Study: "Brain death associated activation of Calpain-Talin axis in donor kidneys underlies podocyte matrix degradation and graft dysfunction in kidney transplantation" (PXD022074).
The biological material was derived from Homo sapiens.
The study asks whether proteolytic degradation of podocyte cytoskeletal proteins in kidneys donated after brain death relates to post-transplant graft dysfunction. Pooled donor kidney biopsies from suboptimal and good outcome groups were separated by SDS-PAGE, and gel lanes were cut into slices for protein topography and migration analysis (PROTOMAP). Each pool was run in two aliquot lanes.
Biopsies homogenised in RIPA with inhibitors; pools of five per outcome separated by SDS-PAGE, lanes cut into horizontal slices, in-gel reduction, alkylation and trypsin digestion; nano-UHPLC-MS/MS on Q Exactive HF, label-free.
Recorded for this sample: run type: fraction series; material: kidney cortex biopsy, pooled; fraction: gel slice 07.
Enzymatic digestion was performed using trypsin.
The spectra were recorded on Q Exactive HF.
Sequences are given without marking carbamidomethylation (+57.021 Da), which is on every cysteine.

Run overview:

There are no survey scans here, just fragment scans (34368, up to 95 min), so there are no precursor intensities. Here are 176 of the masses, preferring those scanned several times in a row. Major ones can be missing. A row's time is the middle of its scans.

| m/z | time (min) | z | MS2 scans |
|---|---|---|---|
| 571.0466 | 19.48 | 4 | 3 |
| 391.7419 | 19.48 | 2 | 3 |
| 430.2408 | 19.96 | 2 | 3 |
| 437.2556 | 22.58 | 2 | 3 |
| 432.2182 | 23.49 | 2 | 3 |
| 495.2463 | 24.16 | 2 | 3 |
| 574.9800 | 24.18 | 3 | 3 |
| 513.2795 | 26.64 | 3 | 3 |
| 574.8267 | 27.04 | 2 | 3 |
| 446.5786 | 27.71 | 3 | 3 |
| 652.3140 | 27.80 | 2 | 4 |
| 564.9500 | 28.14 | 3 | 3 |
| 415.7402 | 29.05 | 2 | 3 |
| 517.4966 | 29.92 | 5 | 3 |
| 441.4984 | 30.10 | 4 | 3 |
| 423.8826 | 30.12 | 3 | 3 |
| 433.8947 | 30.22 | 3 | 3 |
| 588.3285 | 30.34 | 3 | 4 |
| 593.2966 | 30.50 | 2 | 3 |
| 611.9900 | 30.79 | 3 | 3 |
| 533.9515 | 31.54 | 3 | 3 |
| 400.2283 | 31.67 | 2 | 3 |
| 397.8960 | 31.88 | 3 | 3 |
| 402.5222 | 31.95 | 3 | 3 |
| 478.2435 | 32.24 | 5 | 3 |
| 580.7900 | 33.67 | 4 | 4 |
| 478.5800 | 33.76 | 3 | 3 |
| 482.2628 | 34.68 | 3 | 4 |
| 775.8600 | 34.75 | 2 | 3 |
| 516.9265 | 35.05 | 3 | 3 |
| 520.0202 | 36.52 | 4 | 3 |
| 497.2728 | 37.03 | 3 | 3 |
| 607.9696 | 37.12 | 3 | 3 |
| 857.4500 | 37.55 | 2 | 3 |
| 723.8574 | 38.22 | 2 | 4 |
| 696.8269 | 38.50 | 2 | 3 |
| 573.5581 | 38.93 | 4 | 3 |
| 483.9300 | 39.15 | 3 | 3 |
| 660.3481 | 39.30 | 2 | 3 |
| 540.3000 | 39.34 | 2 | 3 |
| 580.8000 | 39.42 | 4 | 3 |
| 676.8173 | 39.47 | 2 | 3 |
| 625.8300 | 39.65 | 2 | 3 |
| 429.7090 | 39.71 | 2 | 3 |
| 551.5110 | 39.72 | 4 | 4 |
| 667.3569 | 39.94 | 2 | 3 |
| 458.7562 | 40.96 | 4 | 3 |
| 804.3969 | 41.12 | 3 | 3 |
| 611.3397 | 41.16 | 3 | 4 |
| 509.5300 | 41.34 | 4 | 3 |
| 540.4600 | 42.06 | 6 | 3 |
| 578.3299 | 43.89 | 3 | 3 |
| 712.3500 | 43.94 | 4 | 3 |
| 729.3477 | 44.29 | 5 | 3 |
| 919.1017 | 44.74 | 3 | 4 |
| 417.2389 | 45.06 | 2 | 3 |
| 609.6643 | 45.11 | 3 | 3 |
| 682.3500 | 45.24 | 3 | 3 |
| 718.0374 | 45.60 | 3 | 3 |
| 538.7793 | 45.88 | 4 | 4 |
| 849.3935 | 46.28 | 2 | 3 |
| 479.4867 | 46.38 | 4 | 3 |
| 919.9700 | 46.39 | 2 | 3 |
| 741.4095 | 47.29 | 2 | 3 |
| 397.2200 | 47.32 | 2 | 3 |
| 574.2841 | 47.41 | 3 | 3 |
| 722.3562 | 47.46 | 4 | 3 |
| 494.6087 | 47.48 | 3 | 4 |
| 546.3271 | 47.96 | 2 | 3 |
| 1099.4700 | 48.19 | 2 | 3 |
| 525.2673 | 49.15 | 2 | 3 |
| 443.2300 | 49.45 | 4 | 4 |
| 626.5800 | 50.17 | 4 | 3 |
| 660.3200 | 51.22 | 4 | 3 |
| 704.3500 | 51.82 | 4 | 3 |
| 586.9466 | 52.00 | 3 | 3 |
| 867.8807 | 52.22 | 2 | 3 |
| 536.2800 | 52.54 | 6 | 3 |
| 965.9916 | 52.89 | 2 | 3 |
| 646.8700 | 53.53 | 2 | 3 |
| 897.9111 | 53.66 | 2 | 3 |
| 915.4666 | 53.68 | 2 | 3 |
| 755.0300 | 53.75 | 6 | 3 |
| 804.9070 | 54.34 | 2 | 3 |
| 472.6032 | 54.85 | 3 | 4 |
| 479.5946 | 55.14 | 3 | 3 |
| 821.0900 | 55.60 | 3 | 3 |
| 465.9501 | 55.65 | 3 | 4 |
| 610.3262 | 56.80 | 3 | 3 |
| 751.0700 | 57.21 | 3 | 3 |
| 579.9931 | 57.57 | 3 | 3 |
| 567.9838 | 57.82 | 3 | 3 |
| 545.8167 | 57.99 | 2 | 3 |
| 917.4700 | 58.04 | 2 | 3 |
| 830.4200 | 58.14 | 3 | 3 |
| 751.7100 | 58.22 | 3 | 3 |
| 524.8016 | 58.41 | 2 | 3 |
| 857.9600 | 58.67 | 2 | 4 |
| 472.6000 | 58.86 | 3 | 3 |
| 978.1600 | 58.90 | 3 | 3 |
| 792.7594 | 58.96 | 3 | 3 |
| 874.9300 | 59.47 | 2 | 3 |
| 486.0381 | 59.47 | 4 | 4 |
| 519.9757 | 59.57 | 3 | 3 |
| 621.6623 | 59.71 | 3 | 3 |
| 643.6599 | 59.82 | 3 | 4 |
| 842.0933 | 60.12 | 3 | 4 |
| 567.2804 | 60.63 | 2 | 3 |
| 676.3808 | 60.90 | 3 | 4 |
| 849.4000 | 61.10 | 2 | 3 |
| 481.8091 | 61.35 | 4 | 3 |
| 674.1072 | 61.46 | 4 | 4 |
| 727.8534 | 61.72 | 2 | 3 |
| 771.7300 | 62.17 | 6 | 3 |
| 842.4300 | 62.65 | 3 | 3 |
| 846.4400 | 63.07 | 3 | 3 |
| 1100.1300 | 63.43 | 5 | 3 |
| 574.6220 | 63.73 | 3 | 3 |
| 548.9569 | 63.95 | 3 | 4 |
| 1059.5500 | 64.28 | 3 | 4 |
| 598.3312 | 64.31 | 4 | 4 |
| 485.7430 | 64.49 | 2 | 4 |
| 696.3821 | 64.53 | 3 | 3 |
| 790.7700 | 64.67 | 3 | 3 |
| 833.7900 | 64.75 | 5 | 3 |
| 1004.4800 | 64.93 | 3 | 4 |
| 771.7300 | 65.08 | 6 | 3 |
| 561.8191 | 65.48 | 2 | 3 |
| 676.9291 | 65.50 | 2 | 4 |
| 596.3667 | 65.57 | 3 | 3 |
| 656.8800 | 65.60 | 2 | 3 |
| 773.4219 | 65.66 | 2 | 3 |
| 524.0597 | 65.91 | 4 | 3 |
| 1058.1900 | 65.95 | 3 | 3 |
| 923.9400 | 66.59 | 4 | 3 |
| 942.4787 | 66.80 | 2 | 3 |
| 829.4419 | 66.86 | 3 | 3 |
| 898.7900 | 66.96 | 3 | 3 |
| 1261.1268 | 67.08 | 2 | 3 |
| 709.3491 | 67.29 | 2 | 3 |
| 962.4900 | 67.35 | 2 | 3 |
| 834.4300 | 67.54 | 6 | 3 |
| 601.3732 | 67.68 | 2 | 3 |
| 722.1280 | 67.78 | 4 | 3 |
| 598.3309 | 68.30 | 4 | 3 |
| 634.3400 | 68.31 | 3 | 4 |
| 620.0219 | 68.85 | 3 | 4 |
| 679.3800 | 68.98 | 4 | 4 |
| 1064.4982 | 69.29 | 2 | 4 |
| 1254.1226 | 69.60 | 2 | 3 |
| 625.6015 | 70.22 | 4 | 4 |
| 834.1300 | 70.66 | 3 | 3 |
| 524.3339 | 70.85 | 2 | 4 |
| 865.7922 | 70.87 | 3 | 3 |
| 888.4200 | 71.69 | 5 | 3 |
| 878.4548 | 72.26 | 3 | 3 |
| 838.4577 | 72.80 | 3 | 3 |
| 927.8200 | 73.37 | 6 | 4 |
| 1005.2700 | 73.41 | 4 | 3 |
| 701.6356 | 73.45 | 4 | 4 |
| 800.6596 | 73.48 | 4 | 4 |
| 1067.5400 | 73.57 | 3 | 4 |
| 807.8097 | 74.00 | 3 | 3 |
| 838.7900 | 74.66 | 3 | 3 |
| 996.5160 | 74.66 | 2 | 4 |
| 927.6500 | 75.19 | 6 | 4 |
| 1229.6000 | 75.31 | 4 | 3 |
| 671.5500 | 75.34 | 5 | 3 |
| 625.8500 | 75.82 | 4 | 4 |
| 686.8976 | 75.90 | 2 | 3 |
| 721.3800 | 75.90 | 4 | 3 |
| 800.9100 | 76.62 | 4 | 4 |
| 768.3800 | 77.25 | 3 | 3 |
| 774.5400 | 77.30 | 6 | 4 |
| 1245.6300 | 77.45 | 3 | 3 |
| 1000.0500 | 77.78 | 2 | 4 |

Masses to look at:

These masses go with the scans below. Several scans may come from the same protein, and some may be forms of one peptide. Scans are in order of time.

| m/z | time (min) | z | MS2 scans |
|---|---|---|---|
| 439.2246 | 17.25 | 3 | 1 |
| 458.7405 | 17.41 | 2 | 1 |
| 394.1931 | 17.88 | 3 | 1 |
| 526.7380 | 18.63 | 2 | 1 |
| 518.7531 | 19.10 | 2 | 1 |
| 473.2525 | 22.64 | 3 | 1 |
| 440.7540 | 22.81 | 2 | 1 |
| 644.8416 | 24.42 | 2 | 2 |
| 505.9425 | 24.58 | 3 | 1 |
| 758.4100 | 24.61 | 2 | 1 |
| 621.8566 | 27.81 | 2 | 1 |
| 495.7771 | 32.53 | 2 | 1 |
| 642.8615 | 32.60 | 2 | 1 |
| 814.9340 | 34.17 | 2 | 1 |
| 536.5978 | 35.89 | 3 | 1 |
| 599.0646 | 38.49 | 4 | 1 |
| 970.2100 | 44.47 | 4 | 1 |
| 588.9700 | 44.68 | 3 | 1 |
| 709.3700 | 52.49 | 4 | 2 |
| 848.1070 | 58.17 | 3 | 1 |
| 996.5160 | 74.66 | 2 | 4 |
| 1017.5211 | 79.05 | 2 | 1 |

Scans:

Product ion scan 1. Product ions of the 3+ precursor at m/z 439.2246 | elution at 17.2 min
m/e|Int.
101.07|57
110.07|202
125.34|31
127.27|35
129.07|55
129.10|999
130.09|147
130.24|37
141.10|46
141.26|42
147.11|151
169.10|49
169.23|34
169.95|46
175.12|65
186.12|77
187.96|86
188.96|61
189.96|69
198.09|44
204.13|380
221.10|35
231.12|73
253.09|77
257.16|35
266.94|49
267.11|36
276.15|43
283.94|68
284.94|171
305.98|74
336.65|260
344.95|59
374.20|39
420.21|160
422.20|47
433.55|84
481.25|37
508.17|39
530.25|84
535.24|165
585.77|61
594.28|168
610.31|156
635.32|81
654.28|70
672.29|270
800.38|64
Explained peaks:
ion	m/z
int. GA-28	101.07
imm. H	110.07
int. GA	129.07
y(1)-18	129.10
y(1)-17	130.09
y(1)	147.11
b(2)-17	169.10
b(2)	186.12
y(2)	204.13
int. HD	253.09
b(3)	257.16
y(6)^2	336.65
y(4)	420.21
precursor-17^3	433.55
y(10)^2	530.25
y(5)	535.24
y(12)-17^2	585.77
y(12)^2	594.28
y(6)-18	654.28
y(6)	672.29
y(7)	800.38
Peptide candidates:
#1 KGASATKHDSEGK | near certain, 99%
Source protein: Ankycorbin (RAI14, Q9P0K7)

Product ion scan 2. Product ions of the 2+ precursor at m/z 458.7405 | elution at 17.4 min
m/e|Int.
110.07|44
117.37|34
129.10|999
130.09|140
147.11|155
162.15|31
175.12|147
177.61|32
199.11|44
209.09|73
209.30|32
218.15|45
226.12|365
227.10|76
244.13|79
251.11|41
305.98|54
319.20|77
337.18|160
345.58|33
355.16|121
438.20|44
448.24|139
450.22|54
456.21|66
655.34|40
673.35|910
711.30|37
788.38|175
Explained peaks:
ion	m/z
y(1)-18	129.10
y(1)-17	130.09
y(1)	147.11
y(2)	218.15
b(2)-18	226.12
b(2)-17	227.10
b(2)	244.13
y(3)	319.20
y(6)^2	337.18
int. PQE	355.16
y(4)	448.24
precursor-17^2	450.22
int. PQET	456.21
y(6)-18	655.34
y(6)	673.35
y(7)	788.38
Peptide candidates:
#1 KDPQETAK | near certain, 99%
Source protein: Major vault protein (MVP, Q14764)

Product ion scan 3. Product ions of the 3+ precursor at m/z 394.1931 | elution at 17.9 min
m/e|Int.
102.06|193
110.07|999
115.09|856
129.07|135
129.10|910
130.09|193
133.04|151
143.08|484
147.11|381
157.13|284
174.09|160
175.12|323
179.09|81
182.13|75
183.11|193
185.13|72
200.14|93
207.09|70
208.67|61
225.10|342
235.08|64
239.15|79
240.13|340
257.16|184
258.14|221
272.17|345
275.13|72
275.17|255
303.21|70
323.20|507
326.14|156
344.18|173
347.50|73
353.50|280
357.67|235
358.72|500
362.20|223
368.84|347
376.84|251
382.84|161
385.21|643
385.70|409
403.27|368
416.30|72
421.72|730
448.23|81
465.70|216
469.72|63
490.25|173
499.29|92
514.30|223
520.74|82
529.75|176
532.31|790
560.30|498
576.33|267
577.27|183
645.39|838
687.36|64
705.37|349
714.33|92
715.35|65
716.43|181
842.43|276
Explained peaks:
ion	m/z
imm. E	102.06
imm. H	110.07
y(1)-18	129.10
y(1)-17	130.09
imm. C(cam)	133.04
y(1)	147.11
a(2)	174.09
y(3)-17^2	200.14
y(2)	303.21
y(5)-18^2	344.18
y(3)	416.30
y(6)^2	421.72
y(7)^2	490.25
y(4)	576.33
y(5)-18	687.36
y(5)	705.37
y(6)	842.43
Peptide candidates:
#1 NSHHECIRK | near certain, 99%
Source protein: Ankycorbin (RAI14, Q9P0K7)
Looks chimeric with: AAIEKQK/2 at m/z 394.24, with b(2) 143.08, y(2) 275.17, b(4) 385.21, y(3) 403.27, y(4) 532.31, y(5) 645.39, y(6) 716.43

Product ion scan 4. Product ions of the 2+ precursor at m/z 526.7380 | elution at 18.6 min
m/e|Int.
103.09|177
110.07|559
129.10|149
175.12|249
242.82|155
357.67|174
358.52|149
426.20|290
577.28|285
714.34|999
Against scan 3, this peptide measures about 128.10 Da lighter. Shifted by that mass, divided by the ion's charge: that scan's y(2) to 175.12 (y(1) here), y(5) to 577.28 (y(4) here), y(6) to 714.34 (y(5) here), y(6)^2 to 357.67 (y(5)^2 here), y(7)^2 to 426.20 (y(6)^2 here).
Explained peaks:
ion	m/z
imm. H	110.07
y(1)	175.12
y(5)^2	357.67
y(6)^2	426.20
y(4)	577.28
y(5)	714.34
Peptide candidates:
#1 NSHHECIR | near certain, 99%
Source protein: Ankycorbin (RAI14, Q9P0K7)

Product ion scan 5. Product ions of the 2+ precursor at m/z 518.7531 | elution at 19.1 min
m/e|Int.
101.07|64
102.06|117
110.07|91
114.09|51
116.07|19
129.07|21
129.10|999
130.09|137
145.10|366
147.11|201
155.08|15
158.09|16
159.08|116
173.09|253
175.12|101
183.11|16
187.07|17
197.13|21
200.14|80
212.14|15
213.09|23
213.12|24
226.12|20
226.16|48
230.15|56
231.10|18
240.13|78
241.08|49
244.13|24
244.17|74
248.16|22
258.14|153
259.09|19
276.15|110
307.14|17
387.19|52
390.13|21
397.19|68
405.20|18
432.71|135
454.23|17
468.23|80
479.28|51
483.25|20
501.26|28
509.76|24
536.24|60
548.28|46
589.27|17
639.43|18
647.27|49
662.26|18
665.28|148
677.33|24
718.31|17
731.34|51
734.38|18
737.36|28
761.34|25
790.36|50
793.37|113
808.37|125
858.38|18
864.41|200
Explained peaks:
ion	m/z
imm. E	102.06
y(1)-18	129.10
y(1)-17	130.09
a(2)	145.10
y(1)	147.11
b(2)-18	155.08
b(2)	173.09
int. AK	200.14
b(3)-18	226.12
int. EE-28	231.10
int. EE-18	241.08
b(3)	244.13
y(2)-18	258.14
int. EE	259.09
y(2)	276.15
y(3)-18	387.19
int. EME	390.13
y(6)^2	397.19
y(3)	405.20
y(7)^2	432.71
y(8)^2	468.23
b(5)-18	483.25
b(5)	501.26
precursor-18^2	509.76
y(4)	536.24
y(5)-18	647.27
y(5)	665.28
b(7)	761.34
y(6)	793.37
y(7)	864.41
Peptide candidates:
#1 TAAKEMEEK | near certain, 99%
Source protein: Ankycorbin (RAI14, Q9P0K7)

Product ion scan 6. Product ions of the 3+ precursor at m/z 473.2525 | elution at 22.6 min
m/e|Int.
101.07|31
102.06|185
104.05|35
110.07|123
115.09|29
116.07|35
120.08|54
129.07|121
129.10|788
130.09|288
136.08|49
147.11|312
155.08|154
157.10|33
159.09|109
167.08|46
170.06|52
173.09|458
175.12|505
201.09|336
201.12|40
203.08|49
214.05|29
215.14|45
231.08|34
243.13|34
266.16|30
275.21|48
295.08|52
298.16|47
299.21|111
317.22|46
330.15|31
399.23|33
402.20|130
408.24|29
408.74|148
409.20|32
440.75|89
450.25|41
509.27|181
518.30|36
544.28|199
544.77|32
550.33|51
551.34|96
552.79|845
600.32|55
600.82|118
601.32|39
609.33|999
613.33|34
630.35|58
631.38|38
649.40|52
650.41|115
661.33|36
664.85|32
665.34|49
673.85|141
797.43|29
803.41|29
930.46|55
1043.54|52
Explained peaks:
ion	m/z
imm. E	102.06
a(2)	173.09
y(1)	175.12
b(2)	201.09
int. IS	201.12
int. EI-28	215.14
int. EI	243.13
y(8)^2	509.27
y(9)-17^2	544.28
y(9)^2	552.79
y(10)-18^2	600.32
y(10)-17^2	600.82
b(6)	601.32
y(10)^2	609.33
y(5)	661.33
y(11)-18^2	664.85
y(11)-17^2	665.34
y(11)^2	673.85
Peptide candidates:
#1 AEISSIRENKDR | near certain, 99%
Source protein: Ankycorbin (RAI14, Q9P0K7)

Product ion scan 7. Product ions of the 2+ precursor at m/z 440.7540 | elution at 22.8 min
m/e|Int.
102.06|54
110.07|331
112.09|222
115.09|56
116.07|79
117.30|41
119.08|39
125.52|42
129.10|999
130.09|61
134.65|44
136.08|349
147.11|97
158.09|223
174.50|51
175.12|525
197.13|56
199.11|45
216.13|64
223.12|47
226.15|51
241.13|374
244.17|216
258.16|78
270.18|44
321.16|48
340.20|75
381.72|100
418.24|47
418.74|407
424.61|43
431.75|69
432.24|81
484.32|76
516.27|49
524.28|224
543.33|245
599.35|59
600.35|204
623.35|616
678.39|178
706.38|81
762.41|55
Explained peaks:
ion	m/z
imm. R-17	112.09
imm. Y	136.08
y(1)-17	158.09
y(1)	175.12
b(2)-17	241.13
b(2)	258.16
y(2)-17	321.16
b(3)-17	340.20
y(6)-17^2	381.72
precursor-18^2	431.75
precursor-17^2	432.24
y(4)	524.28
b(5)	543.33
y(5)	623.35
b(6)	706.38
Peptide candidates:
#1 TRVVSYR | near certain, 98%
Source protein: Major vault protein (MVP, Q14764)

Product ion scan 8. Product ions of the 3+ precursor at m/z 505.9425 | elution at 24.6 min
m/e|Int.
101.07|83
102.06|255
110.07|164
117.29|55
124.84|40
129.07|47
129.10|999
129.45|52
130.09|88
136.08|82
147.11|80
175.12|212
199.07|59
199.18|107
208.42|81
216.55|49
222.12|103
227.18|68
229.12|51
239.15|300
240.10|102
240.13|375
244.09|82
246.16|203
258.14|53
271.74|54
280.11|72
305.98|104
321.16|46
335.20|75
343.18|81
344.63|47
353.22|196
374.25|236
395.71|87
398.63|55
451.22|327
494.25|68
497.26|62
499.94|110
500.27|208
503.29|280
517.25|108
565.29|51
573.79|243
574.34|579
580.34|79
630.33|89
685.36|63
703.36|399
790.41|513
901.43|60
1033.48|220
Explained peaks:
ion	m/z
a(1)	101.07
imm. E	102.06
y(1)	175.12
int. IL-28	199.18
int. IL	227.18
int. LD	229.12
b(2)-18	239.15
b(2)-17	240.13
int. DQ	244.09
y(2)	246.16
int. EK	258.14
y(6)-18^2	343.18
b(3)-17	353.22
y(3)	374.25
y(7)^2	395.71
y(8)-17^2	451.22
precursor-18^3	499.94
precursor-17^3	500.27
y(4)	503.29
y(9)^2	517.25
y(10)^2	573.79
y(5)	574.34
b(5)-18	580.34
y(11)^2	630.33
y(6)-18	685.36
y(6)	703.36
y(7)	790.41
y(8)-17	901.43
y(9)	1033.48
Peptide candidates:
#1 QKILDQSEAEKAR | near certain, 99%
Source protein: Major vault protein (MVP, Q14764)

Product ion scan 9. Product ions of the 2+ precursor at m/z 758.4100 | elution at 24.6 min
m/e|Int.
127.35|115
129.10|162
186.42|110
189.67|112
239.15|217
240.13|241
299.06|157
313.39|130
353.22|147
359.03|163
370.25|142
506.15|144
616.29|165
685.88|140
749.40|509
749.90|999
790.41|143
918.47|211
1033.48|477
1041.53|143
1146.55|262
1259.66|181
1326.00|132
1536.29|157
Explained peaks:
ion	m/z
b(2)-18	239.15
b(2)-17	240.13
b(3)-17	353.22
b(3)	370.25
y(12)-17^2	685.88
precursor-18^2	749.40
precursor-17^2	749.90
y(7)	790.41
y(8)	918.47
y(9)	1033.48
y(10)	1146.55
y(11)	1259.66
Peptide candidates:
#1 QKILDQSEAEKAR | very likely, 90%
Source protein: Major vault protein (MVP, Q14764)

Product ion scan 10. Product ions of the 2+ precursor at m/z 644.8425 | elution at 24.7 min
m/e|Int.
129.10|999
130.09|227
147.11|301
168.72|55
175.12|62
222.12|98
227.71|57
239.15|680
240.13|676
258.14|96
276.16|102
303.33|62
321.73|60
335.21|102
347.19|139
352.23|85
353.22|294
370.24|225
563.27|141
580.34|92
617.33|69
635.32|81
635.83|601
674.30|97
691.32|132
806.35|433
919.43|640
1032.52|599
Relative to scan 9, the neutral mass is about 227.13 Da lighter. Recurring here: that scan's b(3). Shifted by that mass: scan 9's y(8) to 691.32 (y(6) here), y(9) to 806.35 (y(7) here), y(10) to 919.43 (y(8) here), y(11) to 1032.52 (y(9) here).
Explained peaks:
ion	m/z
y(1)-18	129.10
y(1)-17	130.09
y(1)	147.11
b(2)-18	239.15
b(2)-17	240.13
y(2)-18	258.14
y(2)	276.16
y(3)	347.19
b(3)-18	352.23
b(3)-17	353.22
b(3)	370.24
y(5)	563.27
b(5)-18	580.34
precursor-18^2	635.83
y(6)-17	674.30
y(6)	691.32
y(7)	806.35
y(8)	919.43
y(9)	1032.52
Peptide candidates:
#1 QKILDQSEAEK | near certain, 99%
Source protein: Major vault protein (MVP, Q14764)

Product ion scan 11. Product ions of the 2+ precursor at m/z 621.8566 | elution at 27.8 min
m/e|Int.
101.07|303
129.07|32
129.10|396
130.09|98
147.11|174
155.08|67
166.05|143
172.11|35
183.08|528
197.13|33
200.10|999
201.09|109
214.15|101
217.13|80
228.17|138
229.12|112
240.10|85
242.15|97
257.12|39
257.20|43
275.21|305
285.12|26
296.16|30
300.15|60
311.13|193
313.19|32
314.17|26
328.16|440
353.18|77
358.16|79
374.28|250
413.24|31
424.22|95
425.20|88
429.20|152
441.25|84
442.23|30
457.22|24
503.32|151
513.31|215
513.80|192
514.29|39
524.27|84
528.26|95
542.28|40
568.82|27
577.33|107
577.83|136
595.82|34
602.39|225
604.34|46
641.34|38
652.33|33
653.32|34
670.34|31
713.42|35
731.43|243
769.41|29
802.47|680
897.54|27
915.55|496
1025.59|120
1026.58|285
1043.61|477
Explained peaks:
ion	m/z
imm. Q	101.07
y(1)-18	129.10
y(1)-17	130.09
y(1)	147.11
a(2)	172.11
b(2)-17	183.08
b(2)	200.10
int. AE	201.09
int. QL-28	214.15
int. VK	228.17
int. EV	229.12
int. QL	242.15
int. QQ	257.12
y(2)-18	257.20
y(2)	275.21
int. LAE-18	296.16
int. AEV	300.15
b(3)-17	311.13
int. QLA	313.19
int. LAE	314.17
b(3)	328.16
int. EVE	358.16
y(3)	374.28
int. LAEV	413.24
b(4)-17	424.22
int. AEVE	429.20
b(4)	441.25
int. QLAE	442.23
y(4)	503.32
y(9)-18^2	513.31
y(9)-17^2	513.80
y(10)-18^2	577.33
y(10)-17^2	577.83
y(5)	602.39
y(6)-18	713.42
y(6)	731.43
y(7)	802.47
y(8)-18	897.54
y(8)	915.55
y(9)-18	1025.59
y(9)-17	1026.58
y(9)	1043.61
Peptide candidates:
#1 AQQLAEVEVKK | near certain, 99%
Source protein: Major vault protein (MVP, Q14764)

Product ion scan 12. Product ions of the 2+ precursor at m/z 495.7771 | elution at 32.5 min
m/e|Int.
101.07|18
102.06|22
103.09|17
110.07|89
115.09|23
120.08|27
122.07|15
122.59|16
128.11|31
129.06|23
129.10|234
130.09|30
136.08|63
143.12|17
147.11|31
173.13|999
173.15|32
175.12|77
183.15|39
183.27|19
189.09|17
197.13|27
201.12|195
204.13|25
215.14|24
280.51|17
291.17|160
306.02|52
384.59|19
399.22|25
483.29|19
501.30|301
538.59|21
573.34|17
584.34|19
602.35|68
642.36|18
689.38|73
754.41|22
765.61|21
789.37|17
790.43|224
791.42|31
Explained peaks:
ion	m/z
y(1)-18	129.10
y(1)-17	130.09
y(1)	147.11
a(2)	173.13
int. TS	189.09
int. IT-18	197.13
b(2)	201.12
y(2)	204.13
int. IT	215.14
y(3)	291.17
int. STPL	399.22
y(5)-18	483.29
y(5)	501.30
y(6)-18	584.34
y(6)	602.35
y(7)	689.38
y(8)	790.43
Peptide candidates:
#1 SITSTPLSGK | near certain, 99%
Source protein: Ankycorbin (RAI14, Q9P0K7)

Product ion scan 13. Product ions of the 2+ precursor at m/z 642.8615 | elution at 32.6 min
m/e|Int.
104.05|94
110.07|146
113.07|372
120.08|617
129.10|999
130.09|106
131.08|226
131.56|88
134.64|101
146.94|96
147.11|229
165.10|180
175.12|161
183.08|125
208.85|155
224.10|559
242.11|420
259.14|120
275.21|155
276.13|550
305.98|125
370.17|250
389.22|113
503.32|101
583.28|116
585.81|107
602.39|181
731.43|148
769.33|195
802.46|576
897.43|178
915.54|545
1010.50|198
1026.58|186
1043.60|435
Against scan 11, the neutral mass is about 42.01 Da heavier. Shared peaks include scan 11's y(1), y(2), y(4), y(5), y(6), y(7), y(8) and y(9). Shifted by that mass: that scan's b(2) to 242.11, b(3) to 370.17.
Explained peaks:
ion	m/z
y(1)-18	129.10
y(1)-17	130.09
y(1)	147.11
b(2)-18	224.10
b(2)	242.11
y(2)	275.21
b(3)	370.17
y(4)	503.32
y(5)	602.39
y(6)	731.43
y(7)	802.46
y(8)	915.54
b(9)	1010.50
y(9)-17	1026.58
y(9)	1043.60
Peptide candidates:
#1 (ac)-AQQLAEVEVKK | likely, 75%
Source protein: Major vault protein (MVP, Q14764), if the peptide is right

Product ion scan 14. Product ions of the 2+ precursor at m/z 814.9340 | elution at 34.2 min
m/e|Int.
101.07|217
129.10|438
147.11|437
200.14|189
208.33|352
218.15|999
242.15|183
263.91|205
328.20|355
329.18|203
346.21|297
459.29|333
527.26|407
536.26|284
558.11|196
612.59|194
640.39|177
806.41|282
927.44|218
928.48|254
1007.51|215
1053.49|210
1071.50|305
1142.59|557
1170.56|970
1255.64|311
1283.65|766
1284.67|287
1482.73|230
Explained peaks:
ion	m/z
imm. Q	101.07
y(1)-18	129.10
y(1)	147.11
y(2)-18	200.14
y(2)	218.15
int. LQ	242.15
y(3)-18	328.20
y(3)-17	329.18
y(3)	346.21
y(4)	459.29
b(11)-18^2	527.26
b(11)^2	536.26
precursor-17^2	806.41
b(9)	927.44
b(11)-18	1053.49
b(11)	1071.50
b(12)	1170.56
b(13)	1283.65
b(15)	1482.73
Peptide candidates:
#1 AEAARIEGEGSVLQAK | very likely, 90%
Source protein: Major vault protein (MVP, Q14764)

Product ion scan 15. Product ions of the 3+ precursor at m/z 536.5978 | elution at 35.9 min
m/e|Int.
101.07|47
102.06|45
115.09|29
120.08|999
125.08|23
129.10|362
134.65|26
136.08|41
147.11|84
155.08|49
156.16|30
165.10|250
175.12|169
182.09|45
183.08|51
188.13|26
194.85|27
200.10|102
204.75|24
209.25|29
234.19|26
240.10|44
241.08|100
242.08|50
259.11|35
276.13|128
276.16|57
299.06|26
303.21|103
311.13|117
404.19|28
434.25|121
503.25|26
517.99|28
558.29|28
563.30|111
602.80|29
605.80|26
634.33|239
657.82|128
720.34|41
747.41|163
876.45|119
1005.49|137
Explained peaks:
ion	m/z
imm. Q	101.07
imm. E	102.06
imm. F	120.08
y(1)	175.12
int. QA	200.10
b(2)-17	259.11
b(2)	276.13
y(2)	303.21
b(3)	404.19
y(3)	434.25
y(8)^2	503.25
y(9)-18^2	558.29
y(4)	563.30
y(10)^2	602.80
y(5)	634.33
y(11)-18^2	657.82
y(6)	747.41
y(7)	876.45
y(8)	1005.49
Peptide candidates:
#1 FQQAQEELAEMKR | near certain, 99%
Source protein: Ankycorbin (RAI14, Q9P0K7)

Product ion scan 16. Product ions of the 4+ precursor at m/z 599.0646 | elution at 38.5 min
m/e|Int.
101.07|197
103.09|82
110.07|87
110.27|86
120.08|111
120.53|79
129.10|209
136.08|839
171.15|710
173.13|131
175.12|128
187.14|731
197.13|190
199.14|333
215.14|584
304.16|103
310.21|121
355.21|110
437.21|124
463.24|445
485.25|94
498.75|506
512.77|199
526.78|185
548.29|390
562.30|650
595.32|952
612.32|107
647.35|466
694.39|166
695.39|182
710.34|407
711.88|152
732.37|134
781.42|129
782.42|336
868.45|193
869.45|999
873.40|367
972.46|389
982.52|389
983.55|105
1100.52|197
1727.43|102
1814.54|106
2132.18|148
Explained peaks:
ion	m/z
imm. Q	101.07
imm. H	110.07
y(1)-18	129.10
imm. Y	136.08
a(2)	171.15
int. VP	197.13
b(2)	199.14
y(6)^2	437.21
b(9)^2	526.78
b(10)^2	562.30
y(4)	595.32
b(12)^2	647.35
y(5)	710.34
y(18)^3	732.37
y(6)	873.40
y(7)	972.46
y(8)	1100.52
Peptide candidates:
#1 VVSYRVPHNAAVQVYDYREK | very likely, 90%
Source protein: Major vault protein (MVP, Q14764)

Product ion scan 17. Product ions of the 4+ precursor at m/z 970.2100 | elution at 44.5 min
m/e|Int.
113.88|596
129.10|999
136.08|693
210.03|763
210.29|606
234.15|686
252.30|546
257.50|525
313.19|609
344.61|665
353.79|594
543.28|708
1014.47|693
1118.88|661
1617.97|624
Explained peaks:
ion	m/z
y(1)-18	129.10
imm. Y	136.08
y(2)	234.15
b(3)	313.19
y(5)	543.28
y(10)	1014.47
Peptide candidates:
#1 SPKEAEADLSFDSYHSTQTDLGPSLGKPGETSPPDSK isolated at M+2 | toss-up, 55%
Source protein: Ankycorbin (RAI14, Q9P0K7), if the peptide is right

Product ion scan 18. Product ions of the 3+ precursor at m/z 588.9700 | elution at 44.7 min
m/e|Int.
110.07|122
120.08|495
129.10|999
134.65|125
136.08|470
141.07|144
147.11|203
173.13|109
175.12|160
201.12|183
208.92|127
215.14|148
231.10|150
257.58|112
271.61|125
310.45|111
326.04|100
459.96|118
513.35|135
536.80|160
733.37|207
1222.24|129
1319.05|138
Explained peaks: no ion series assigned
Peptide candidates: unknown

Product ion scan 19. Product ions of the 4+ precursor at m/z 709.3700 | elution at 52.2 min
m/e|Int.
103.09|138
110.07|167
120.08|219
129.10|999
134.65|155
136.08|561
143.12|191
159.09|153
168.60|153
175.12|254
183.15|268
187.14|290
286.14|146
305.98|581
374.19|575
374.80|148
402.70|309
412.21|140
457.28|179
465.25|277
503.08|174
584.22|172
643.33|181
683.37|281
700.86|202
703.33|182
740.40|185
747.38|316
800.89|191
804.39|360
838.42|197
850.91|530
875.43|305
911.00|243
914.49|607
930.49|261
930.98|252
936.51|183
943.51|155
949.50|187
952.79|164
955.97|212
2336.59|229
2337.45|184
Explained peaks:
ion	m/z
imm. F	120.08
y(1)-18	129.10
int. PST	286.14
y(6)^2	374.19
y(7)^2	402.70
y(4)-64	457.28
y(6)-64	683.37
y(7)-64	740.40
y(6)	747.38
y(7)	804.39
b(15)^2	838.42
y(8)	875.43
y(17)^2	914.49
b(17)^2	930.49
Peptide candidates:
#1 FKQMTEAIGPSTIRDLAVAGPEM(ox)QVK isolated at M+1 | toss-up, 50%
#2 FKQMTEAIGPSTIRDLAVAGP(ox)EMQVK isolated at M+1 | long shot, 5%
Source protein: Major vault protein (MVP, Q14764), if the peptide is right

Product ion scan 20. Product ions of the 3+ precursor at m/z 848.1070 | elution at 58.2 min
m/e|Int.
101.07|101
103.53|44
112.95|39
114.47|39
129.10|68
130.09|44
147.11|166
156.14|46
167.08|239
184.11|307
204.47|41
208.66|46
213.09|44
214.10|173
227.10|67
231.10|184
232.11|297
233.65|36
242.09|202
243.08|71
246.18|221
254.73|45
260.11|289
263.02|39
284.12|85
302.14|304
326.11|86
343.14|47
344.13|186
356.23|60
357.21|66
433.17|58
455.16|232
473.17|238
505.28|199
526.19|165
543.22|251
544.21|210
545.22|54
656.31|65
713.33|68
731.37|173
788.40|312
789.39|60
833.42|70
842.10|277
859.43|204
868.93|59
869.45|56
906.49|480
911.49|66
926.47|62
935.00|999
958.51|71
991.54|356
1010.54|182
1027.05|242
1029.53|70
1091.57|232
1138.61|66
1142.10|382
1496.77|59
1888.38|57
Explained peaks:
ion	m/z
a(1)	101.07
y(1)-18	129.10
y(1)-17	130.09
y(1)	147.11
int. TE-18	213.09
int. PE	227.10
int. TE	231.10
a(2)	232.11
b(2)-18	242.09
b(2)-17	243.08
y(2)	246.18
b(2)	260.11
int. GPE	284.12
int. TEA	302.14
b(3)-18	343.14
b(3)-17	344.13
y(3)-18	356.23
y(3)-17	357.21
int. MTEA	433.17
b(4)-17	473.17
y(4)	505.28
b(5)-18	543.22
b(5)-17	544.21
b(6)-18	656.31
b(7)-18	713.33
y(6)	731.37
y(7)	788.40
b(16)-18^2	833.42
precursor-18^3	842.10
y(8)	859.43
b(17)-17^2	869.45
b(18)^2	906.49
y(18)-17^2	926.47
y(18)^2	935.00
y(9)	958.51
y(19)^2	991.54
y(20)^2	1027.05
y(10)	1029.53
y(21)^2	1091.57
y(22)^2	1142.10
Peptide candidates:
#1 QMTEAIGPSTIRDLAVAGPEMQVK | near certain, 99%
Source protein: Major vault protein (MVP, Q14764)

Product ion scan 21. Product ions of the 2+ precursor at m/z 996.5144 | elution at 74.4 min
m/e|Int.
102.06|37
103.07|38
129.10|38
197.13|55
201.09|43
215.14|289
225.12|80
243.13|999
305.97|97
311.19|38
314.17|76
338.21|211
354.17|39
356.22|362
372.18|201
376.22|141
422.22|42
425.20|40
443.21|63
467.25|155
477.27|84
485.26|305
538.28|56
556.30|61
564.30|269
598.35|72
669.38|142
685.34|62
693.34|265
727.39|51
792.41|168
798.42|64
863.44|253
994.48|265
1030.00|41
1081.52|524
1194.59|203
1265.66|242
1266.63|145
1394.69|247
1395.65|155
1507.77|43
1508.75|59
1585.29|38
Explained peaks:
ion	m/z
a(1)	102.06
y(1)-18	129.10
int. EA	201.09
a(2)	215.14
b(2)-18	225.12
b(2)	243.13
int. LEA	314.17
b(3)-18	338.21
b(3)	356.22
int. ELE	372.18
y(4)	376.22
int. ELEA	443.21
b(4)-18	467.25
y(5)	477.27
b(4)	485.26
y(6)	564.30
b(5)	598.35
y(7)	693.34
b(6)	727.39
y(8)	792.41
b(7)	798.42
y(9)	863.44
y(10)	994.48
y(11)	1081.52
y(12)	1194.59
y(13)	1265.66
y(14)	1394.69
y(15)	1507.77
Peptide candidates:
#1 ELLELEALSMAVESTGTAK | near certain, 99%
Source protein: Major vault protein (MVP, Q14764)

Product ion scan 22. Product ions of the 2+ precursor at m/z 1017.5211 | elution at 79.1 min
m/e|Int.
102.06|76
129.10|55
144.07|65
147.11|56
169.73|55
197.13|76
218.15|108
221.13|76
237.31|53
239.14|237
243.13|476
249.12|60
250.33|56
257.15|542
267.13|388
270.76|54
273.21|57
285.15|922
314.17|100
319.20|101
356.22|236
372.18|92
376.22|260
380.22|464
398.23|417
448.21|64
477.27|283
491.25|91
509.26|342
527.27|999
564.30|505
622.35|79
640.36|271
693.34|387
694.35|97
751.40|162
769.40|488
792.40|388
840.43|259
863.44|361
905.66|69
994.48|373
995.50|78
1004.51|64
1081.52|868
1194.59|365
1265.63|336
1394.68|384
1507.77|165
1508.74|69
Compared with scan 21, the neutral mass is about 42.01 Da heavier. The peaks in common include that scan's y(7), y(8), y(9), y(10), y(11), y(12), y(14) and y(15). Moved by the same mass: that scan's b(2) to 285.15, b(3) to 398.23, b(4) to 527.27, b(5) to 640.36, b(6) to 769.40.
Explained peaks:
ion	m/z
imm. E	102.06
y(1)-18	129.10
a(1)	144.07
y(1)	147.11
y(2)	218.15
int. LE	243.13
a(2)	257.15
b(2)-18	267.13
b(2)	285.15
y(3)	319.20
int. LLE	356.22
int. ELE	372.18
y(4)	376.22
b(3)-18	380.22
b(3)	398.23
y(5)	477.27
b(4)-18	509.26
b(4)	527.27
y(6)	564.30
b(5)-18	622.35
b(5)	640.36
y(7)	693.34
b(6)-18	751.40
b(6)	769.40
y(8)	792.40
b(7)	840.43
y(9)	863.44
y(10)	994.48
y(11)	1081.52
y(12)	1194.59
y(13)	1265.63
y(14)	1394.68
y(15)	1507.77
Peptide candidates:
#1 (ac)-ELLELEALSMAVESTGTAK | likely, 75%
Source protein: Major vault protein (MVP, Q14764), if the peptide is right

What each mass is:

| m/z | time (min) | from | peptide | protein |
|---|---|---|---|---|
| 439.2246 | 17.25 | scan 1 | KGASATKHDSEGK | RAI14 |
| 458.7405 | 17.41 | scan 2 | KDPQETAK | MVP |
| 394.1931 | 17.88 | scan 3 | NSHHECIRK | RAI14 |
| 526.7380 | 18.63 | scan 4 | NSHHECIR | RAI14 |
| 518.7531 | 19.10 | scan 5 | TAAKEMEEK | RAI14 |
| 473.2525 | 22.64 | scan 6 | AEISSIRENKDR | RAI14 |
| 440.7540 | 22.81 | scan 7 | TRVVSYR | MVP |
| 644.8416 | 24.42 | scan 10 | QKILDQSEAEK | MVP |
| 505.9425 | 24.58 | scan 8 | QKILDQSEAEKAR | MVP |
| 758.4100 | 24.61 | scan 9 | QKILDQSEAEKAR | MVP |
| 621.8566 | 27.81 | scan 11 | AQQLAEVEVKK | MVP |
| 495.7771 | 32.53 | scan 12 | SITSTPLSGK | RAI14 |
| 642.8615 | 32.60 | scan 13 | (ac)-AQQLAEVEVKK (uncertain) | MVP, if the peptide is right |
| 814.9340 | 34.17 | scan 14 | AEAARIEGEGSVLQAK | MVP |
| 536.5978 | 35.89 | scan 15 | FQQAQEELAEMKR | RAI14 |
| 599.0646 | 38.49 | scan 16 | VVSYRVPHNAAVQVYDYREK | MVP |
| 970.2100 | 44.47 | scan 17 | SPKEAEADLSFDSYHSTQTDLGPSLGKPGETSPPDSK isolated at M+2 (uncertain) | RAI14, if the peptide is right |
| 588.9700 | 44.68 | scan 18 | unassigned | - |
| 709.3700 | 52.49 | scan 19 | FKQMTEAIGPSTIRDLAVAGPEM(ox)QVK isolated at M+1 (uncertain) | MVP, if the peptide is right |
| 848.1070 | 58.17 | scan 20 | QMTEAIGPSTIRDLAVAGPEMQVK | MVP |
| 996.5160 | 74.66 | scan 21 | ELLELEALSMAVESTGTAK | MVP |
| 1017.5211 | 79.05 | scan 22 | (ac)-ELLELEALSMAVESTGTAK (uncertain) | MVP, if the peptide is right |

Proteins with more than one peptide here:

- Scans 1, 3, 4, 5, 6, 12 and 15: 7 peptides of Ankycorbin (RAI14, Q9P0K7). These scans cover residues 42-54, 96-104, 293-302, 314-325, 742-750 and 856-868 of its 980 residues. Scan 17 may belong here too.
- Scans 2, 7, 8, 9, 10, 11, 14, 16, 20 and 21: 9 peptides of Major vault protein (MVP, Q14764). These scans cover residues 455-476, 553-560, 691-703, 705-723, 730-745, 784-794 and 797-820 of its 893 residues. Scans 13, 19 and 22 may belong here too.